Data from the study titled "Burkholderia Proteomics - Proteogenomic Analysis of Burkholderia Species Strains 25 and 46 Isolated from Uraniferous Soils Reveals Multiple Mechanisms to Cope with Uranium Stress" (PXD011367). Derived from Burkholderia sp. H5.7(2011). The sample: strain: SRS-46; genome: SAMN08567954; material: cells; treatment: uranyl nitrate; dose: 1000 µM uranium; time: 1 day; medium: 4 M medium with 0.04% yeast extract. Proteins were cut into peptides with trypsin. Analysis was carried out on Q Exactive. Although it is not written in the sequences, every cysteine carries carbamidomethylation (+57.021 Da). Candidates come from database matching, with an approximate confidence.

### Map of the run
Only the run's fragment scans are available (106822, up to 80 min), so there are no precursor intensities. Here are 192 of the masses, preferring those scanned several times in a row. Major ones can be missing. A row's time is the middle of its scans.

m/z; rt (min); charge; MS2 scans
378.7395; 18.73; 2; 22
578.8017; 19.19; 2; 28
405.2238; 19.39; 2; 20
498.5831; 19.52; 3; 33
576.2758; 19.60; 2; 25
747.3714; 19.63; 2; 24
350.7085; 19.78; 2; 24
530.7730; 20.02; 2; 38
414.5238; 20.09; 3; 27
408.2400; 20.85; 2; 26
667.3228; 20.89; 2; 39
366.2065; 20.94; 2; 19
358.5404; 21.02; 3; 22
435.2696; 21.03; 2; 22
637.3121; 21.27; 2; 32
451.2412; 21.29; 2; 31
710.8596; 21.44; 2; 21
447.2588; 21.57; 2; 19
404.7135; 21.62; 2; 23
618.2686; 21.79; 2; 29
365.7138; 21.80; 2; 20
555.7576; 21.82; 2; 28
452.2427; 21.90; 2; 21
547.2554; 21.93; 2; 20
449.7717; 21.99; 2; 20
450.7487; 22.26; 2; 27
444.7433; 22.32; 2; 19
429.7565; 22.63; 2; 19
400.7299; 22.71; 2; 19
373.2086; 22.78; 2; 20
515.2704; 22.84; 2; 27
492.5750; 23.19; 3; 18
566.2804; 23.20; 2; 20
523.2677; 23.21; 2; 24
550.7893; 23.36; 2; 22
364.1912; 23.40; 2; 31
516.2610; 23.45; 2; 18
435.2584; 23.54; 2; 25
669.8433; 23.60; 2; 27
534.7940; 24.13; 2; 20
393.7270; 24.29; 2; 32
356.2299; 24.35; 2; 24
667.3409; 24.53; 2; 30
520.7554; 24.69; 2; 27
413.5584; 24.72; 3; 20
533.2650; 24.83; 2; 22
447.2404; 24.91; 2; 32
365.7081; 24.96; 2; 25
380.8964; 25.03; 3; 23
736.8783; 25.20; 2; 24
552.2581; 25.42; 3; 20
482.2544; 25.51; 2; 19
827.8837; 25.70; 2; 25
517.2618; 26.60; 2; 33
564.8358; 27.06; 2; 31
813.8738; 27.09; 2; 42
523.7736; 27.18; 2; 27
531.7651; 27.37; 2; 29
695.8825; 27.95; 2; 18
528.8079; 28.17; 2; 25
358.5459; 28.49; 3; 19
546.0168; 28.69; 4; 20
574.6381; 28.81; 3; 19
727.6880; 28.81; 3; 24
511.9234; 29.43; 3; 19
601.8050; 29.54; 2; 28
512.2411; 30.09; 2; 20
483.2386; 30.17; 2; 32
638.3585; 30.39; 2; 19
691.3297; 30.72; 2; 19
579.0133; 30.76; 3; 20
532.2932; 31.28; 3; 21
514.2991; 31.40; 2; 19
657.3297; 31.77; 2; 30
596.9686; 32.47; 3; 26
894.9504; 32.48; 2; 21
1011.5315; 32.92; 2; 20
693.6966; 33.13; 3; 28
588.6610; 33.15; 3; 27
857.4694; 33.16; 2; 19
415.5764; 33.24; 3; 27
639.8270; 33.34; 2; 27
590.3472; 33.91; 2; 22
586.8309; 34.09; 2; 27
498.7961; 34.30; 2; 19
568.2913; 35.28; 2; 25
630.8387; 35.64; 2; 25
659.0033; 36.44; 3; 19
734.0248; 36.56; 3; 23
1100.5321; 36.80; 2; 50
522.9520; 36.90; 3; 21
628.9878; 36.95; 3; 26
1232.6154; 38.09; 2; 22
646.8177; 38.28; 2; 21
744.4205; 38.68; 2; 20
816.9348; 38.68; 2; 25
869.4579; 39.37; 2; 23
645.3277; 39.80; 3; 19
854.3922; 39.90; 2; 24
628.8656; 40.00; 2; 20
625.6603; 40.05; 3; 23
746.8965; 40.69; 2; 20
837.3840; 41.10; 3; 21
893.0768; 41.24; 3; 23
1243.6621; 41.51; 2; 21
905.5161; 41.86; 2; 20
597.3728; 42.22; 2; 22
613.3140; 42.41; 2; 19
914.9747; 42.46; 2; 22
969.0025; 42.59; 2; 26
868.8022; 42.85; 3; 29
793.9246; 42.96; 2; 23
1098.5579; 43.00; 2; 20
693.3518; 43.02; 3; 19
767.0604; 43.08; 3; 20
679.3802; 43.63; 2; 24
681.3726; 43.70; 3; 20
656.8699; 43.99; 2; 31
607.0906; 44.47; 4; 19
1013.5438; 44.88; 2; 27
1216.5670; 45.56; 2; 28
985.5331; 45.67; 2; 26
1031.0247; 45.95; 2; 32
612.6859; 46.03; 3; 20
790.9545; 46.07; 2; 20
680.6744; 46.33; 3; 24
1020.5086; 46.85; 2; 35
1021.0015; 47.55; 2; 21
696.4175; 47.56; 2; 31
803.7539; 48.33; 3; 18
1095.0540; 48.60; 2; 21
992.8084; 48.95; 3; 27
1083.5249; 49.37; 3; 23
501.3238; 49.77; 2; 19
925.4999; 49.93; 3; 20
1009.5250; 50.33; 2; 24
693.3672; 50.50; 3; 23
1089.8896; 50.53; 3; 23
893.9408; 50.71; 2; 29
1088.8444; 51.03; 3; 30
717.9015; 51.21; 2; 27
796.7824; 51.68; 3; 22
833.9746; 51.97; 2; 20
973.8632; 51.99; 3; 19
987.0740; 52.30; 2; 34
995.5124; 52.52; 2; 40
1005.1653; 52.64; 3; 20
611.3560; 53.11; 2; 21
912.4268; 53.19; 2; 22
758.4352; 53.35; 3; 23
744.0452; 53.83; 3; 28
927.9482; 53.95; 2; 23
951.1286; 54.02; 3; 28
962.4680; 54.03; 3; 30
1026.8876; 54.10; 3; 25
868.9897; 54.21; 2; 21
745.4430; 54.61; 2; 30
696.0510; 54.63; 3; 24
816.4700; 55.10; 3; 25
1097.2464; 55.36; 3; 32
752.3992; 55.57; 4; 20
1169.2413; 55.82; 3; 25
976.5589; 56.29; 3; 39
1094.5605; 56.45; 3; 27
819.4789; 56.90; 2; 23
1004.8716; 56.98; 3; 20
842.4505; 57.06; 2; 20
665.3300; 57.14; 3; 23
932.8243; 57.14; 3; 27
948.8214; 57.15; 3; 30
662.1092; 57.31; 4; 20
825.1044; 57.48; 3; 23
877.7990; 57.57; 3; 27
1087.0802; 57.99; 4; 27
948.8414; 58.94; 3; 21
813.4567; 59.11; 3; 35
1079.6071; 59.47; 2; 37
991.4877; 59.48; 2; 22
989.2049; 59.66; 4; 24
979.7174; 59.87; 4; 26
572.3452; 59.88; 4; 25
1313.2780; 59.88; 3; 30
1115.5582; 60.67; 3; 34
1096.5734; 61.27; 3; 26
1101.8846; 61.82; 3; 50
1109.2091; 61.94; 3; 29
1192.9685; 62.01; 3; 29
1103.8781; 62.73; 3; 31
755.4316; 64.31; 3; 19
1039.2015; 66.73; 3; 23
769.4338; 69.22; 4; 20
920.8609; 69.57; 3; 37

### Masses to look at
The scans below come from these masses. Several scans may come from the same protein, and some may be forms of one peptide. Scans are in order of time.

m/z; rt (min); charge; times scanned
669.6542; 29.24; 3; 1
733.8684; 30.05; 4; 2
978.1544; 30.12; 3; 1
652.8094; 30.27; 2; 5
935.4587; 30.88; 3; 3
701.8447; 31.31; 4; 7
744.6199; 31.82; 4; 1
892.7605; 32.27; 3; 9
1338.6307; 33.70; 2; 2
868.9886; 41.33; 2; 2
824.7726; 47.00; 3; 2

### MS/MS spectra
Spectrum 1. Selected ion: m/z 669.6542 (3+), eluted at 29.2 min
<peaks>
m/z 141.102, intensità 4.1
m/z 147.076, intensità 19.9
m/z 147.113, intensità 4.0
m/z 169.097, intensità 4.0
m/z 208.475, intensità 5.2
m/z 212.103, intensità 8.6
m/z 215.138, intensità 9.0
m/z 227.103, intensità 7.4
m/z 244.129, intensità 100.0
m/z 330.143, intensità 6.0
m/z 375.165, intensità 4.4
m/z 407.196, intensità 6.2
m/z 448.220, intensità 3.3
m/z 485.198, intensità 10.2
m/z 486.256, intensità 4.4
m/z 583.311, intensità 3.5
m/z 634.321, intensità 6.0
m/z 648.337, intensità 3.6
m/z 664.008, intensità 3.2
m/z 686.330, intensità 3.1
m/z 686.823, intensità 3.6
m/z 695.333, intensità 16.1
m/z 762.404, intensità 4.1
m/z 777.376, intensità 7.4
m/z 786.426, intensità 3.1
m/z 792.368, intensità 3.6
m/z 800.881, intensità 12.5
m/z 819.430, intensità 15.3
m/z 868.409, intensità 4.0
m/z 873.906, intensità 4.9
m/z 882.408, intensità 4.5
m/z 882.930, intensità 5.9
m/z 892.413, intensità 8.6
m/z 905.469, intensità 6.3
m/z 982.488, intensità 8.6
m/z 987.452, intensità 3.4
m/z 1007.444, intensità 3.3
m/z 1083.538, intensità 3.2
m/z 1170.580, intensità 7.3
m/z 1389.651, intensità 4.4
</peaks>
Labelled peaks: 147.076 (y1) | 212.103 (PN internal) | 227.103 (y2-NH3) | 244.129 (y2) | 375.165 (PNY internal) | 407.196 (y3) | 485.198 (PSAND internal) | 486.256 (b4) | 686.330 (b13-H2O++) | 686.823 (b13-NH3++) | 695.333 (b13++) | 777.376 (b7) | 792.368 (b15-NH3++) | 800.881 (b15++) | 873.906 (b16-NH3++) | 882.408 (b16++) | 905.469 (b8) | 1389.651 (b13)
Rank 1: KLEDAGYKPSANDPNYPQ
Certainty: fairly high, 90%
Source protein: DUF4148 domain-containing protein (WJ35_18830, A0A1B4LIW0, Burkholderia ubonensis)

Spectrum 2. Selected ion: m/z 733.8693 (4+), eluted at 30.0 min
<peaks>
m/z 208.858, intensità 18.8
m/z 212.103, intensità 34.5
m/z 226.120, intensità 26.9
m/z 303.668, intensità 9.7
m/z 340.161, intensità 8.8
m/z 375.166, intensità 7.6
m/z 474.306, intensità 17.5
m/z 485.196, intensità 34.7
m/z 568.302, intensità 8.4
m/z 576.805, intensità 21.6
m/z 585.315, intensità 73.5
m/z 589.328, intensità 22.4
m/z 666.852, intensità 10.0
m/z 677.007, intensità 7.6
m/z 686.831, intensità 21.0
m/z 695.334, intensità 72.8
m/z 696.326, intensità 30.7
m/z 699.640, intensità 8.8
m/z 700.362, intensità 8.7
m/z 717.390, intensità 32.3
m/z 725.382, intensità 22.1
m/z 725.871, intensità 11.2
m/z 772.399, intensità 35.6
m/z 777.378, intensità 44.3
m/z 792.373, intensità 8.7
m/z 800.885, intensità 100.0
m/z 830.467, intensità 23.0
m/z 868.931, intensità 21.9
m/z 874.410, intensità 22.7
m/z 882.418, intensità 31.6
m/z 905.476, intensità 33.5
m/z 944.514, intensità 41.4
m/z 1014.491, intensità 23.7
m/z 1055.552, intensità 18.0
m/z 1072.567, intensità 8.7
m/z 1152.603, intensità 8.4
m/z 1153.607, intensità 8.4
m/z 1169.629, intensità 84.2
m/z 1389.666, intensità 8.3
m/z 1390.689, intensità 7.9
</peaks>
Against scan 1, this peptide measures about 925.51 Da heavier. The peaks in common include scan 1's b7, b8, b13, b13++, b15++ and b16++. Moved by the same mass: that scan's y1 to 1072.567 (y9 here), y2 to 1169.629 (y10 here).
Labelled peaks: 212.103 (PN internal) | 226.120 (PQ internal) | 340.161 (PQN internal) | 375.166 (PNY internal) | 474.306 (y4) | 576.805 (y10-NH3++) | 585.315 (y10++) | 589.328 (y5) | 666.852 (y11++) | 686.831 (b13-NH3++) | 695.334 (b13++) | 700.362 (y6-NH3) | 717.390 (y6) | 772.399 (y13++) | 777.378 (b7) | 792.373 (b15-NH3++) | 800.885 (b15++) | 830.467 (y7) | 882.418 (b16++) | 905.476 (b8) | 944.514 (y8) | 1014.491 (y18++) | 1055.552 (y9-NH3) | 1072.567 (y9) | 1152.603 (y10-NH3) | 1153.607 (y10-NH3 13C) | 1169.629 (y10) | 1389.666 (b13)
Rank 1: KLEDAGYKPSANDPNYPQNLQDAQKK
Certainty: fairly high, 90%
Source protein: DUF4148 domain-containing protein (WJ35_18830, A0A1B4LIW0, Burkholderia ubonensis)

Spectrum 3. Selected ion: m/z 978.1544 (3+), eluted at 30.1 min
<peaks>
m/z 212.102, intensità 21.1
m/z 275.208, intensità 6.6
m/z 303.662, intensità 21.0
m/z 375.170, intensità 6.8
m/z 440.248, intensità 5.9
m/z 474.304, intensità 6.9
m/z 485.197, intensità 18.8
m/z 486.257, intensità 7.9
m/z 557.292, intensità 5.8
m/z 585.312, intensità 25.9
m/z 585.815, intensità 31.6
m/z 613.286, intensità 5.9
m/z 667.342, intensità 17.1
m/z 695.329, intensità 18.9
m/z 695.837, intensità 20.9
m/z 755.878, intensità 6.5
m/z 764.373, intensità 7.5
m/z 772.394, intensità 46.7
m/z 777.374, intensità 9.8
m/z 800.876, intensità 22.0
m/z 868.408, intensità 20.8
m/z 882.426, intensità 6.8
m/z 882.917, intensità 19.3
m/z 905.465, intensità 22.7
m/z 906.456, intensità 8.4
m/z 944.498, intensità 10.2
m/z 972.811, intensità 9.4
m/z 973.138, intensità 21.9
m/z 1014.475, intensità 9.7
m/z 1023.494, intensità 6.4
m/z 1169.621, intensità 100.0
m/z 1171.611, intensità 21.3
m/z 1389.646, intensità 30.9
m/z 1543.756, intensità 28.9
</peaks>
Same neutral mass as scan 2, at another charge and at about the same time. The peaks in common include scan 2's b15++, b16++, y4, y8, y10, y10++, y13++ and y18++.
Labelled peaks: 212.102 (PN internal) | 275.208 (y2) | 474.304 (y4) | 485.197 (PSAND internal) | 486.257 (b4) | 557.292 (b5) | 585.312 (y10++) | 585.815 (y10++ 13C) | 695.329 (b13++) | 772.394 (y13++) | 777.374 (b7) | 800.876 (b15++) | 882.426 (b16++) | 905.465 (b8) | 944.498 (y8) | 1014.475 (y18++) | 1169.621 (y10) | 1389.646 (b13) | 1543.756 (y13)
Rank 1: KLEDAGYKPSANDPNYPQNLQDAQKK
Certainty: fairly high, 90%
Source protein: DUF4148 domain-containing protein (WJ35_18830, A0A1B4LIW0, Burkholderia ubonensis)

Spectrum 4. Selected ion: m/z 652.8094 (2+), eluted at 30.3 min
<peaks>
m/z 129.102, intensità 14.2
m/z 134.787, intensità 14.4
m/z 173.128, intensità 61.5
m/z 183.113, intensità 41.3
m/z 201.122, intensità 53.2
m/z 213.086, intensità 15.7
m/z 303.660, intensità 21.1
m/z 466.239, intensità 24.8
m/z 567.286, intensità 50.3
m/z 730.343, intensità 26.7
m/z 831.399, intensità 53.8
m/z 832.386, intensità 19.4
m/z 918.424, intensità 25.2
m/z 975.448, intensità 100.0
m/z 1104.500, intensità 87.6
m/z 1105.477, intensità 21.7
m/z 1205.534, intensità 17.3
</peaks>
Labelled peaks: 173.128 (a2) | 183.113 (b2-H2O) | 201.122 (b2) | 466.239 (y4) | 567.286 (y5) | 730.343 (y6) | 831.399 (y7) | 918.424 (y8) | 975.448 (y9) | 1104.500 (y10) | 1205.534 (y11)
Rank 1: VTEGSTYTSFGR
Certainty: high, 99%
Source protein: Translocation and assembly module TamB C-terminal domain-containing protein (DPR02_30715, A0AAQ0F760, Burkholderia cepacia)

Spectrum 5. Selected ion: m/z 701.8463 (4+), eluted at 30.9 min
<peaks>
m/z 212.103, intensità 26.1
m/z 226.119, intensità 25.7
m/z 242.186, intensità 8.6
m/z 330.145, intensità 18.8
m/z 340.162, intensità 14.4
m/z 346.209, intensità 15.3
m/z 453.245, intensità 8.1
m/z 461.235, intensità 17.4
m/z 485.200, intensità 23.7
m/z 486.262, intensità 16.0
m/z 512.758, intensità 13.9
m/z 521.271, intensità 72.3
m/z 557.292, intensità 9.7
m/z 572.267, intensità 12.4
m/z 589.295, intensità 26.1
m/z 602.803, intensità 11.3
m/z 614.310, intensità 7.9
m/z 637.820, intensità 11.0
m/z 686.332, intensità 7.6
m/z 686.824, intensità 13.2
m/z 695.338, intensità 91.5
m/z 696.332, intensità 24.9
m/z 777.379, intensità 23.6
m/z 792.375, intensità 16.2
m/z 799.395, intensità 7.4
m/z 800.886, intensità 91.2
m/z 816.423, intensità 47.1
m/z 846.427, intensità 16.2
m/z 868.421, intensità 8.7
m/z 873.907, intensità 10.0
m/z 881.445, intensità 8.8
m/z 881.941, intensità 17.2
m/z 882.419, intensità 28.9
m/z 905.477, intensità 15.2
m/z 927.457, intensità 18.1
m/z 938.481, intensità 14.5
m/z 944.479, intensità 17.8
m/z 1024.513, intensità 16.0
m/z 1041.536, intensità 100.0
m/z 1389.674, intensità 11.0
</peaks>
Relative to scan 3, this peptide measures about 128.09 Da lighter. The peaks in common include scan 3's b4, b5, b7, b8, b13, b13++, b15++ and b16++. Shifted by that mass, divided by the ion's charge: scan 3's y4 to 346.209 (y3 here), y8 to 816.423 (y7 here), y10 to 1041.536 (y9 here), y10++ to 521.271 (y9++ here).
Labelled peaks: 212.103 (PN internal) | 226.119 (PQ internal) | 242.186 (b2) | 340.162 (PQN internal) | 346.209 (y3) | 453.245 (b8++) | 461.235 (y4) | 485.200 (PSAND internal) | 486.262 (b4) | 512.758 (y9-NH3++) | 521.271 (y9++) | 557.292 (b5) | 572.267 (y5-NH3) | 589.295 (y5) | 602.803 (y10++) | 614.310 (b6) | 637.820 (b12++) | 686.332 (b13-H2O++) | 686.824 (b13-NH3++) | 695.338 (b13++) | 696.332 (PQNLQD internal) | 777.379 (b7) | 792.375 (b15-NH3++) | 799.395 (y7-NH3) | 800.886 (b15++) | 816.423 (y7) | 873.907 (b16-NH3++) | 882.419 (b16++) | 905.477 (b8) | 927.457 (y8-NH3) | 944.479 (y8) | 1024.513 (y9-NH3) | 1041.536 (y9) | 1389.674 (b13)
Rank 1: KLEDAGYKPSANDPNYPQNLQDAQK
Certainty: high, 99%
Source protein: DUF4148 domain-containing protein (WJ35_18830, A0A1B4LIW0, Burkholderia ubonensis)

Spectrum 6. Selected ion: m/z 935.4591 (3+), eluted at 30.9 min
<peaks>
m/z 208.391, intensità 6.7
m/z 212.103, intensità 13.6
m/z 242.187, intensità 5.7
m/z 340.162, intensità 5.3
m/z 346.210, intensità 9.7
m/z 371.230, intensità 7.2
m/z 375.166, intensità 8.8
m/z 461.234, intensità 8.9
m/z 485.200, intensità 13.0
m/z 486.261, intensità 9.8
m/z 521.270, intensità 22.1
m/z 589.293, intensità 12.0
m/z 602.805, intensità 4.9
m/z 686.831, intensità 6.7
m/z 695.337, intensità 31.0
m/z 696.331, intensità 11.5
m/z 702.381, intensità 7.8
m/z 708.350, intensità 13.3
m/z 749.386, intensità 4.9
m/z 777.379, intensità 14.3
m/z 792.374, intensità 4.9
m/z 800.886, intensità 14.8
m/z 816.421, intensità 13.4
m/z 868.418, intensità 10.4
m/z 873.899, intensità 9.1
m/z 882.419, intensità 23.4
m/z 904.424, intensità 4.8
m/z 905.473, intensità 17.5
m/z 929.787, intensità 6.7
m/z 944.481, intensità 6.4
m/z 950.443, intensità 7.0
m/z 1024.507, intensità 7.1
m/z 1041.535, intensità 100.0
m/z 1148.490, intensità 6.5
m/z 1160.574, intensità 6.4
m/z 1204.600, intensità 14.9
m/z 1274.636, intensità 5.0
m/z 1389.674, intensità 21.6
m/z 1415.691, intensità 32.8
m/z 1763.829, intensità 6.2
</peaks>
The same neutral mass as scan 5, in a different charge state and at about the same time. The peaks in common include scan 5's y3, y4, y5, y7, y8, y9, y9++ and y10++.
Labelled peaks: 212.103 (PN internal) | 242.187 (b2) | 340.162 (PQN internal) | 346.210 (y3) | 371.230 (b3) | 375.166 (PNY internal) | 461.234 (y4) | 485.200 (PSAND internal) | 486.261 (b4) | 521.270 (y9++) | 589.293 (y5) | 602.805 (y10++) | 686.831 (b13-NH3++) | 695.337 (b13++) | 696.331 (PQNLQD internal) | 702.381 (y6) | 708.350 (y12++) | 749.386 (a7) | 777.379 (b7) | 792.374 (b15-NH3++) | 800.886 (b15++) | 816.421 (y7) | 873.899 (b16-NH3++) | 882.419 (b16++) | 905.473 (b8) | 929.787 (parent-NH3+++) | 944.481 (y8) | 950.443 (y17++) | 1024.507 (y9-NH3) | 1041.535 (y9) | 1204.600 (y10) | 1274.636 (b12) | 1389.674 (b13) | 1415.691 (y12) | 1763.829 (b16)
Rank 1: KLEDAGYKPSANDPNYPQNLQDAQK
Certainty: high, 99%
Source protein: DUF4148 domain-containing protein (WJ35_18830, A0A1B4LIW0, Burkholderia ubonensis)

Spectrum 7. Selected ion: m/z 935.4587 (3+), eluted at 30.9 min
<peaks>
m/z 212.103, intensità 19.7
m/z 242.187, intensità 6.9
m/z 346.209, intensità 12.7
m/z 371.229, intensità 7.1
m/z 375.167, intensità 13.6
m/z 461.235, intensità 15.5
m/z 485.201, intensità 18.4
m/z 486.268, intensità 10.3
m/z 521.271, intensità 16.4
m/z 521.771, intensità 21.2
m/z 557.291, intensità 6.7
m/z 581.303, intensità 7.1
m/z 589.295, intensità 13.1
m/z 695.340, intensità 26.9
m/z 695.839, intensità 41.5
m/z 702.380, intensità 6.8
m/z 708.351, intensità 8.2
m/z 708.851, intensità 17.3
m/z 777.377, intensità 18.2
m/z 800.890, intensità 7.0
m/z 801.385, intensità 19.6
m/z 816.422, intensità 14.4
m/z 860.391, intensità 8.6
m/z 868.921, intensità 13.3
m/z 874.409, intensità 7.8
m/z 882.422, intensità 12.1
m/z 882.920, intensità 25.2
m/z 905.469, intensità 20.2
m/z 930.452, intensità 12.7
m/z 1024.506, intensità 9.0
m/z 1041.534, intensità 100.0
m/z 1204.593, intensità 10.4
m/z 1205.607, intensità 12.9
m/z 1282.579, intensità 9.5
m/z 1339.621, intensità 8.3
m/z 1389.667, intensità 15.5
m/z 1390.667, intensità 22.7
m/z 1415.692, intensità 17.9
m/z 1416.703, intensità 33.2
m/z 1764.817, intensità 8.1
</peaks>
The same precursor as scan 6 and at about the same time. Shared peaks include that scan's y5, y6, y7, y9, y9++, y10, y12 and y12++.
Labelled peaks: 212.103 (PN internal) | 242.187 (b2) | 346.209 (y3) | 371.229 (b3) | 375.167 (PNY internal) | 461.235 (y4) | 485.201 (PSAND internal) | 521.271 (y9++) | 521.771 (y9++ 13C) | 557.291 (b5) | 581.303 (PQNLQ internal) | 589.295 (y5) | 695.340 (b13++) | 695.839 (b13++ 13C) | 702.380 (y6) | 708.351 (y12++) | 777.377 (b7) | 800.890 (b15++) | 816.422 (y7) | 882.422 (b16++) | 882.920 (b16++ 13C) | 905.469 (b8) | 1024.506 (y9-NH3) | 1041.534 (y9) | 1204.593 (y10) | 1389.667 (b13) | 1390.667 (b13 13C) | 1415.692 (y12)
Rank 1: KLEDAGYKPSANDPNYPQNLQDAQK
Certainty: high, 99%
Source protein: DUF4148 domain-containing protein (WJ35_18830, A0A1B4LIW0, Burkholderia ubonensis)

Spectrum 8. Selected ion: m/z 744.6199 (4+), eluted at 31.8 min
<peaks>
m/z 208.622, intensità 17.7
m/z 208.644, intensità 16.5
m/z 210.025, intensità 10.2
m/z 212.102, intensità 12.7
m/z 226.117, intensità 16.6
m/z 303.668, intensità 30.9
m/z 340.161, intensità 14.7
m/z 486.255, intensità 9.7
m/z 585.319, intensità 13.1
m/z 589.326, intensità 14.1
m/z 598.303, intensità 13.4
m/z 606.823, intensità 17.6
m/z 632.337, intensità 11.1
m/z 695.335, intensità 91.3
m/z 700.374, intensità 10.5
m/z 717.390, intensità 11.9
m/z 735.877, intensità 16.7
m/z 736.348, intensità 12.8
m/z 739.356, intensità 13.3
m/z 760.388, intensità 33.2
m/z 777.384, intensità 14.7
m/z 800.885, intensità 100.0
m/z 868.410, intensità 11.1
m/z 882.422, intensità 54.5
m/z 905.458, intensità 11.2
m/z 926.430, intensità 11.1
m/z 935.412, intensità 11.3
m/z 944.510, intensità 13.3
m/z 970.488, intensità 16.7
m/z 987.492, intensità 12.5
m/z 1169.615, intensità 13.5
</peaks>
Labelled peaks: 212.102 (PN internal) | 226.117 (PQ internal) | 340.161 (PQN internal) | 486.255 (b4) | 598.303 (y10-NH3++) | 606.823 (y10++) | 632.337 (y5) | 695.335 (b13++) | 739.356 (b20+++) | 760.388 (y6) | 777.384 (b7) | 800.885 (b15++) | 882.422 (b16++) | 905.458 (b8) | 970.488 (y8-NH3)
Rank 1: KLEDAGYKPSANDPNYPQNLQDAQK[+43.0058]K
Certainty: very low, 35%
Source protein: DUF4148 domain-containing protein (WJ35_18830, A0A1B4LIW0, Burkholderia ubonensis), if the peptide is right

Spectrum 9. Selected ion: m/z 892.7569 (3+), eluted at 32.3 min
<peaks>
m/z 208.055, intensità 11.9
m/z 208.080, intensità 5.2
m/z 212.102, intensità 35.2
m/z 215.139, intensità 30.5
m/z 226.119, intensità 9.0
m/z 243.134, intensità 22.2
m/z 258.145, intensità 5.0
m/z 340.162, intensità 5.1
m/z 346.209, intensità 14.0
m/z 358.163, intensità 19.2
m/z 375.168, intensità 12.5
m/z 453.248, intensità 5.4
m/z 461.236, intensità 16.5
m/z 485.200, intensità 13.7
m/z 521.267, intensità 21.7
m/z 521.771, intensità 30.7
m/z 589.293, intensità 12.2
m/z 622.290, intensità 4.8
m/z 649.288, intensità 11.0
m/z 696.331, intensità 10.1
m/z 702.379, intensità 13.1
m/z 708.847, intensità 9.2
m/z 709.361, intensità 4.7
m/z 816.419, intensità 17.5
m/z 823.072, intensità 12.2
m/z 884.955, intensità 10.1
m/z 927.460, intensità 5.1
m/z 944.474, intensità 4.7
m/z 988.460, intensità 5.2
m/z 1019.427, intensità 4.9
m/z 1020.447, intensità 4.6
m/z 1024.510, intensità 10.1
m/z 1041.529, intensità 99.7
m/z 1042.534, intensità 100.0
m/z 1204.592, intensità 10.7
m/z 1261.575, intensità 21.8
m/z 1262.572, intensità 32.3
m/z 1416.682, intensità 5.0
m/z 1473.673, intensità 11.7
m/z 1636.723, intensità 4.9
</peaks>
Against scan 7, this peptide measures about 128.11 Da lighter. Shared peaks include that scan's y3, y4, y5, y6, y7, y9, y9++ and y10. Moved by the same mass: that scan's b13 to 1261.575 (b12 here).
Labelled peaks: 212.102 (PN internal) | 215.139 (a2) | 226.119 (PQ internal) | 243.134 (b2) | 258.145 (y2-NH3) | 340.162 (PQN internal) | 346.209 (y3) | 358.163 (b3) | 375.168 (PNY internal) | 453.248 (PQNL internal) | 461.236 (y4) | 485.200 (PSAND internal) | 521.267 (y9++) | 589.293 (y5) | 622.290 (b12-H2O++) | 649.288 (b6) | 696.331 (PQNLQD internal) | 702.379 (y6) | 816.419 (y7) | 927.460 (y8-NH3) | 944.474 (y8) | 1024.510 (y9-NH3) | 1041.529 (y9) | 1042.534 (y9 13C) | 1204.592 (y10) | 1261.575 (b12) | 1262.572 (b12 13C)
Rank 1: LEDAGYKPSANDPNYPQNLQDAQK
Certainty: high, 99%
Source protein: DUF4148 domain-containing protein (WJ35_18830, A0A1B4LIW0, Burkholderia ubonensis)

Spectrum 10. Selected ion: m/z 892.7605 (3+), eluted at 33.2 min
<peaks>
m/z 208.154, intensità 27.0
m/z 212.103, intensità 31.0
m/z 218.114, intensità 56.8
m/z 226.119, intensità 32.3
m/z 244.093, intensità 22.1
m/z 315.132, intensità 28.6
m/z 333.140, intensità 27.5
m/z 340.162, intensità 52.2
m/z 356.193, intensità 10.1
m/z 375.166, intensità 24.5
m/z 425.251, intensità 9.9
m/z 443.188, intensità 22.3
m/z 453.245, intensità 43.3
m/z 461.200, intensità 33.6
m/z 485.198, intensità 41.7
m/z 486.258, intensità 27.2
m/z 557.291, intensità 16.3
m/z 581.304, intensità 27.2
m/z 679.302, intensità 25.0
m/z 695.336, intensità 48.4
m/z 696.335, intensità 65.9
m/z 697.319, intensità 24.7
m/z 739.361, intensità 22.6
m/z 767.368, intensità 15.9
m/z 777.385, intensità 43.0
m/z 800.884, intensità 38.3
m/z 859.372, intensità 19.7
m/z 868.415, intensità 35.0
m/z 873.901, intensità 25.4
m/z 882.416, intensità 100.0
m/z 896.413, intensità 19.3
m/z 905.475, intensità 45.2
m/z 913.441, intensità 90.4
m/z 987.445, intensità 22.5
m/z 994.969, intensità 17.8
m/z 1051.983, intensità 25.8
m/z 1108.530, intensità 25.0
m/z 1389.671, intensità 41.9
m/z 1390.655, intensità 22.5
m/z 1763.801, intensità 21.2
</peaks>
Compared with scan 7, this peptide measures about 128.09 Da lighter. Shared peaks include that scan's b5, b7, b8, b13, b13++, b15++ and b16++. Moved by the same mass: that scan's y3 to 218.114 (y2 here), y4 to 333.140 (y3 here), y5 to 461.200 (y4 here), y9 to 913.441 (y8 here).
Labelled peaks: 212.103 (PN internal) | 218.114 (y2) | 226.119 (PQ internal) | 244.093 (QD internal) | 315.132 (y3-H2O) | 333.140 (y3) | 340.162 (PQN internal) | 356.193 (QNL internal) | 375.166 (PNY internal) | 443.188 (y4-H2O) | 453.245 (b8++) | 461.200 (y4) | 485.198 (PSAND internal) | 486.258 (b4) | 557.291 (b5) | 581.304 (PQNLQ internal) | 695.336 (b13++) | 696.335 (PQNLQD internal) | 777.385 (b7) | 800.884 (b15++) | 873.901 (b16-NH3++) | 882.416 (b16++) | 896.413 (y8-NH3) | 905.475 (b8) | 913.441 (y8) | 994.969 (b18++) | 1051.983 (b19++) | 1108.530 (b20++) | 1389.671 (b13) | 1763.801 (b16)
Rank 1: KLEDAGYKPSANDPNYPQNLQDAQ
Certainty: high, 99%
Source protein: DUF4148 domain-containing protein (WJ35_18830, A0A1B4LIW0, Burkholderia ubonensis)

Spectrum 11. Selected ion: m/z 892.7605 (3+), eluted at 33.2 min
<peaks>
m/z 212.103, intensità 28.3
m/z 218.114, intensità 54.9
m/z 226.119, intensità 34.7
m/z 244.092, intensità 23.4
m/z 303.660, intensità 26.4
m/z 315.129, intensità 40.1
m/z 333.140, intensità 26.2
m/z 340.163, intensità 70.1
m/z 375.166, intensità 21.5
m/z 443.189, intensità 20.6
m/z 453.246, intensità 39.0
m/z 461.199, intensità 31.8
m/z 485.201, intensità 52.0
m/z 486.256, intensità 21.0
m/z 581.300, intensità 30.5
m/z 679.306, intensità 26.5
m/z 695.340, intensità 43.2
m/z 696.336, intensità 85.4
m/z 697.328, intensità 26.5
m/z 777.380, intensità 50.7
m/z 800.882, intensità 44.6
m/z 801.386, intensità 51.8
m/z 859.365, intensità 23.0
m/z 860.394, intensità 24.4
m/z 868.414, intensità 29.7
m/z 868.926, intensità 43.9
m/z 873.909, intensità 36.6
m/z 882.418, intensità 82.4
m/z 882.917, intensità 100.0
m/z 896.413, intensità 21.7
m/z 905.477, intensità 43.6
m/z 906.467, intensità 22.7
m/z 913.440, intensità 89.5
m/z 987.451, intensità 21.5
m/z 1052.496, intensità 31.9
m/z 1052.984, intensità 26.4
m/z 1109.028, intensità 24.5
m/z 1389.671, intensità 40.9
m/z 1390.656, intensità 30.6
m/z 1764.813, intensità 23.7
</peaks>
The same precursor as scan 10 and at about the same time. Shared peaks include scan 10's b13, b13++, b15++, b16++, y2, y3, y4 and y8.
Labelled peaks: 212.103 (PN internal) | 218.114 (y2) | 226.119 (PQ internal) | 244.092 (QD internal) | 315.129 (y3-H2O) | 333.140 (y3) | 340.163 (PQN internal) | 375.166 (PNY internal) | 443.189 (y4-H2O) | 453.246 (b8++) | 461.199 (y4) | 485.201 (PSAND internal) | 486.256 (b4) | 695.340 (b13++) | 696.336 (PQNLQD internal) | 777.380 (b7) | 800.882 (b15++) | 801.386 (b15++ 13C) | 873.909 (b16-NH3++) | 882.418 (b16++) | 882.917 (b16++ 13C) | 896.413 (y8-NH3) | 905.477 (b8) | 913.440 (y8) | 1389.671 (b13)
Rank 1: KLEDAGYKPSANDPNYPQNLQDAQ
Certainty: fairly high, 90%
Source protein: DUF4148 domain-containing protein (WJ35_18830, A0A1B4LIW0, Burkholderia ubonensis)

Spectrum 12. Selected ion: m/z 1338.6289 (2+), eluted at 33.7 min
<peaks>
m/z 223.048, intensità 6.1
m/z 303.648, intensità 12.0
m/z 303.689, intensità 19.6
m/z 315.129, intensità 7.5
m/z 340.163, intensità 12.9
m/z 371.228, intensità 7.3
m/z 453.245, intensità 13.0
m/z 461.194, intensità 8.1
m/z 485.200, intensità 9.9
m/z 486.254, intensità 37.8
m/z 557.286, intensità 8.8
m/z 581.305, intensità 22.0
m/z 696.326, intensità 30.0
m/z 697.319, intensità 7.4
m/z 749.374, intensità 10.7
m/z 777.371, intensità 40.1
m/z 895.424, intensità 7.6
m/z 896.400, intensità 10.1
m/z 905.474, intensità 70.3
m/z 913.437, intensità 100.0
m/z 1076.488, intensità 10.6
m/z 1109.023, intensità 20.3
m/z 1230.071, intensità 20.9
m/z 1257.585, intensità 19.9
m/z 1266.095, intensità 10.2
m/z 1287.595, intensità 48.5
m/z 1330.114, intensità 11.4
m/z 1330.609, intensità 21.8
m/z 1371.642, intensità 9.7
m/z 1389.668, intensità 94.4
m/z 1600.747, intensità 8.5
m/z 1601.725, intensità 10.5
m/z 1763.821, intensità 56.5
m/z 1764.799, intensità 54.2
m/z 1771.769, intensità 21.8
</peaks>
Same neutral mass as scan 10, at another charge. Recurring here: scan 10's b4, b5, b7, b8, b13, b16, y4 and y8.
Labelled peaks: 315.129 (y3-H2O) | 371.228 (b3) | 453.245 (PQNL internal) | 461.194 (y4) | 485.200 (PSAND internal) | 486.254 (b4) | 557.286 (b5) | 581.305 (PQNLQ internal) | 696.326 (PQNLQD internal) | 749.374 (a7) | 777.371 (b7) | 895.424 (y8-H2O) | 896.400 (y8-NH3) | 905.474 (b8) | 913.437 (y8) | 1076.488 (y9) | 1230.071 (b22++) | 1266.095 (y23-NH3++) | 1287.595 (y11) | 1330.114 (parent-NH3++) | 1330.609 (parent-NH3++ 13C) | 1371.642 (b13-H2O) | 1389.668 (b13) | 1600.747 (b15) | 1763.821 (b16) | 1771.769 (y16)
Rank 1: KLEDAGYKPSANDPNYPQNLQDAQ
Certainty: fairly high, 90%
Source protein: DUF4148 domain-containing protein (WJ35_18830, A0A1B4LIW0, Burkholderia ubonensis)

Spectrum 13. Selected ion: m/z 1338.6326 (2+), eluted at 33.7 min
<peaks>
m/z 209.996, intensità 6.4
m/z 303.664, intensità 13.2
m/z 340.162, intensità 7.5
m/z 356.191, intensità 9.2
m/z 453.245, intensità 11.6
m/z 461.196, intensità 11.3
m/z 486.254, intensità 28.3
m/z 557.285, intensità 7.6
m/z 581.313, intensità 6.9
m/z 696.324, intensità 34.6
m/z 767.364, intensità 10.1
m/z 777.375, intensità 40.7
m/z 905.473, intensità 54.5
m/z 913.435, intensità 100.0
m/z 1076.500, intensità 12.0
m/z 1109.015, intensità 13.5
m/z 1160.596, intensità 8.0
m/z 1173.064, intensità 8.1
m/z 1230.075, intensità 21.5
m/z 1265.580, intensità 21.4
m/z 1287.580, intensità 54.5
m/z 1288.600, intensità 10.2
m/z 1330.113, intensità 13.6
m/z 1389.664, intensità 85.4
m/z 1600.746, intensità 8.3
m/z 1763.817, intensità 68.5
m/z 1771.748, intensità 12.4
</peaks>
Same precursor as scan 12 and at about the same time. Recurring here: that scan's b13, b15, b16, b22++, y4, y8, y9 and y11.
Labelled peaks: 340.162 (PQN internal) | 356.191 (QNL internal) | 453.245 (PQNL internal) | 461.196 (y4) | 486.254 (b4) | 557.285 (b5) | 696.324 (PQNLQD internal) | 777.375 (b7) | 905.473 (b8) | 913.435 (y8) | 1076.500 (y9) | 1160.596 (b11) | 1230.075 (b22++) | 1265.580 (b23++) | 1287.580 (y11) | 1330.113 (parent-NH3++) | 1389.664 (b13) | 1600.746 (b15) | 1763.817 (b16)
Rank 1: KLEDAGYKPSANDPNYPQNLQDAQ
Certainty: fairly high, 90%
Source protein: DUF4148 domain-containing protein (WJ35_18830, A0A1B4LIW0, Burkholderia ubonensis)

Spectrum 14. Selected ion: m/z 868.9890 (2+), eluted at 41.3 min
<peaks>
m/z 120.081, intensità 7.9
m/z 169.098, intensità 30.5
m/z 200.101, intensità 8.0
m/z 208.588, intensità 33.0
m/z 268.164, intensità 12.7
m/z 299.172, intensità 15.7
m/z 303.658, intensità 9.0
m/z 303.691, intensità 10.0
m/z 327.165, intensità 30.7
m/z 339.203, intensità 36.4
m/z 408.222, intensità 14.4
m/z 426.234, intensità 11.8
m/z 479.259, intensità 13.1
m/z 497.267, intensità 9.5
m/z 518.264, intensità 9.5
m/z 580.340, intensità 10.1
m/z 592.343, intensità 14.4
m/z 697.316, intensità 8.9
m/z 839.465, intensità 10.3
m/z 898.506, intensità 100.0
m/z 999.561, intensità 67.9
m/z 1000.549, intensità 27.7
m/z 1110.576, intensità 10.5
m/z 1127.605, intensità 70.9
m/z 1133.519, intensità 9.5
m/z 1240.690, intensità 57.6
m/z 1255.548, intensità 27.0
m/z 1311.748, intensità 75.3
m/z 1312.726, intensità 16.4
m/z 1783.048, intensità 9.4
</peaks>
Labelled peaks: 169.098 (PA internal) | 200.101 (QA internal) | 268.164 (PAV internal) | 299.172 (a4) | 327.165 (b4) | 339.203 (PAVA internal) | 408.222 (b5-H2O) | 426.234 (b5) | 479.259 (b6-H2O) | 497.267 (b6) | 518.264 (y6) | 580.340 (PAVALQ internal) | 592.343 (b7-H2O) | 999.561 (y11) | 1110.576 (y12-NH3) | 1127.605 (y12) | 1240.690 (y13) | 1311.748 (y14)
Rank 1: GTPAVALQAPLTVSAGAGR
Certainty: fairly high, 90%
Source protein: Translocation and assembly module TamB C-terminal domain-containing protein (DPR02_30715, A0AAQ0F760, Burkholderia cepacia)

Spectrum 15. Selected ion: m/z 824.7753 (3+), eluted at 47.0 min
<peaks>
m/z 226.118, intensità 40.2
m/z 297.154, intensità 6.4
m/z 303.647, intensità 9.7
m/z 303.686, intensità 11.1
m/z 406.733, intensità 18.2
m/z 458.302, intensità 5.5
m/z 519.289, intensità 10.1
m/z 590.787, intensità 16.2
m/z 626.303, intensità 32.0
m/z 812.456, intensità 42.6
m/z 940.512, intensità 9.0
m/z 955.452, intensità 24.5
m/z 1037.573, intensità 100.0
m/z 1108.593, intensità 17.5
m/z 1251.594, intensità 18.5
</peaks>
Labelled peaks: 226.118 (PQ internal) | 297.154 (PQA internal) | 406.733 (y8++) | 458.302 (y4) | 519.289 (y11++) | 590.787 (b11++) | 626.303 (b12++) | 812.456 (y8) | 940.512 (y10) | 955.452 (b9) | 1037.573 (y11) | 1108.593 (y12) | 1251.594 (b12)
Rank 1: ASLAFDHVNPQALAPGAPAADLAVR
Certainty: fairly high, 90%
Source protein: Translocation and assembly module TamB C-terminal domain-containing protein (DPR02_30715, A0AAQ0F760, Burkholderia cepacia)

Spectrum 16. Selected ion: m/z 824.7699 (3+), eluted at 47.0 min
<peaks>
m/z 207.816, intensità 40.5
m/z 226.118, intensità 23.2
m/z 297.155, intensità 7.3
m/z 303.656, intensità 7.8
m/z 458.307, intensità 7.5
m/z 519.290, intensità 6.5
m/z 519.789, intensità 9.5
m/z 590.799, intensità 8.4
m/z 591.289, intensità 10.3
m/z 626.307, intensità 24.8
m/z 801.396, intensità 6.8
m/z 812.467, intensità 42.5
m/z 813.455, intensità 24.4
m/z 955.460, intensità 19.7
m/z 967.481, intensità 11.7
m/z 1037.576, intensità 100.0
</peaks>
Same precursor as scan 15 and at about the same time. Recurring here: that scan's b9, b11++, b12++, y4, y8, y11 and y11++.
Labelled peaks: 226.118 (PQ internal) | 297.155 (PQA internal) | 458.307 (y4) | 519.290 (y11++) | 590.799 (b11++) | 626.307 (b12++) | 812.467 (y8) | 955.460 (b9) | 1037.576 (y11)
Rank 1: ASLAFDHVNPQALAPGAPAADLAVR
Certainty: fairly high, 90%
Source protein: Translocation and assembly module TamB C-terminal domain-containing protein (DPR02_30715, A0AAQ0F760, Burkholderia cepacia)

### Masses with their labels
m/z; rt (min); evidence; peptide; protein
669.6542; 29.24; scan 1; KLEDAGYKPSANDPNYPQ; DUF4148 domain-containing protein (A0A1B4LIW0)
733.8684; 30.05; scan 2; KLEDAGYKPSANDPNYPQNLQDAQKK; DUF4148 domain-containing protein (A0A1B4LIW0)
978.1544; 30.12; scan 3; KLEDAGYKPSANDPNYPQNLQDAQKK; DUF4148 domain-containing protein (A0A1B4LIW0)
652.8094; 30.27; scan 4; VTEGSTYTSFGR; Translocation and assembly module TamB C-terminal domain-containing protein (A0AAQ0F760)
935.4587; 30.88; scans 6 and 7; KLEDAGYKPSANDPNYPQNLQDAQK; DUF4148 domain-containing protein (A0A1B4LIW0)
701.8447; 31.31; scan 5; KLEDAGYKPSANDPNYPQNLQDAQK; DUF4148 domain-containing protein (A0A1B4LIW0)
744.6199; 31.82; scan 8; KLEDAGYKPSANDPNYPQNLQDAQK[+43.0058]K (only a guess); DUF4148 domain-containing protein (A0A1B4LIW0), if the peptide is right
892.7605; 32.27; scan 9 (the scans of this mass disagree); LEDAGYKPSANDPNYPQNLQDAQK; DUF4148 domain-containing protein (A0A1B4LIW0)
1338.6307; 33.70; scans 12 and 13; KLEDAGYKPSANDPNYPQNLQDAQ; DUF4148 domain-containing protein (A0A1B4LIW0)
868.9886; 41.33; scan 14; GTPAVALQAPLTVSAGAGR; Translocation and assembly module TamB C-terminal domain-containing protein (A0AAQ0F760)
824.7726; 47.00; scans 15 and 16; ASLAFDHVNPQALAPGAPAADLAVR; Translocation and assembly module TamB C-terminal domain-containing protein (A0AAQ0F760)

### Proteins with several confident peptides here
- Scans 1, 2, 3, 5, 6, 7, 9, 10, 11, 12 and 13: 5 peptides of DUF4148 domain-containing protein (WJ35_18830, A0A1B4LIW0, Burkholderia ubonensis). These scans cover residues 74-99 of its 108 residues. Scan 8 may belong here too.
- Scans 4, 14, 15 and 16: 3 peptides of Translocation and assembly module TamB C-terminal domain-containing protein (DPR02_30715, A0AAQ0F760, Burkholderia cepacia). These scans cover residues 289-313, 742-760 and 1160-1171 of its 1363 residues.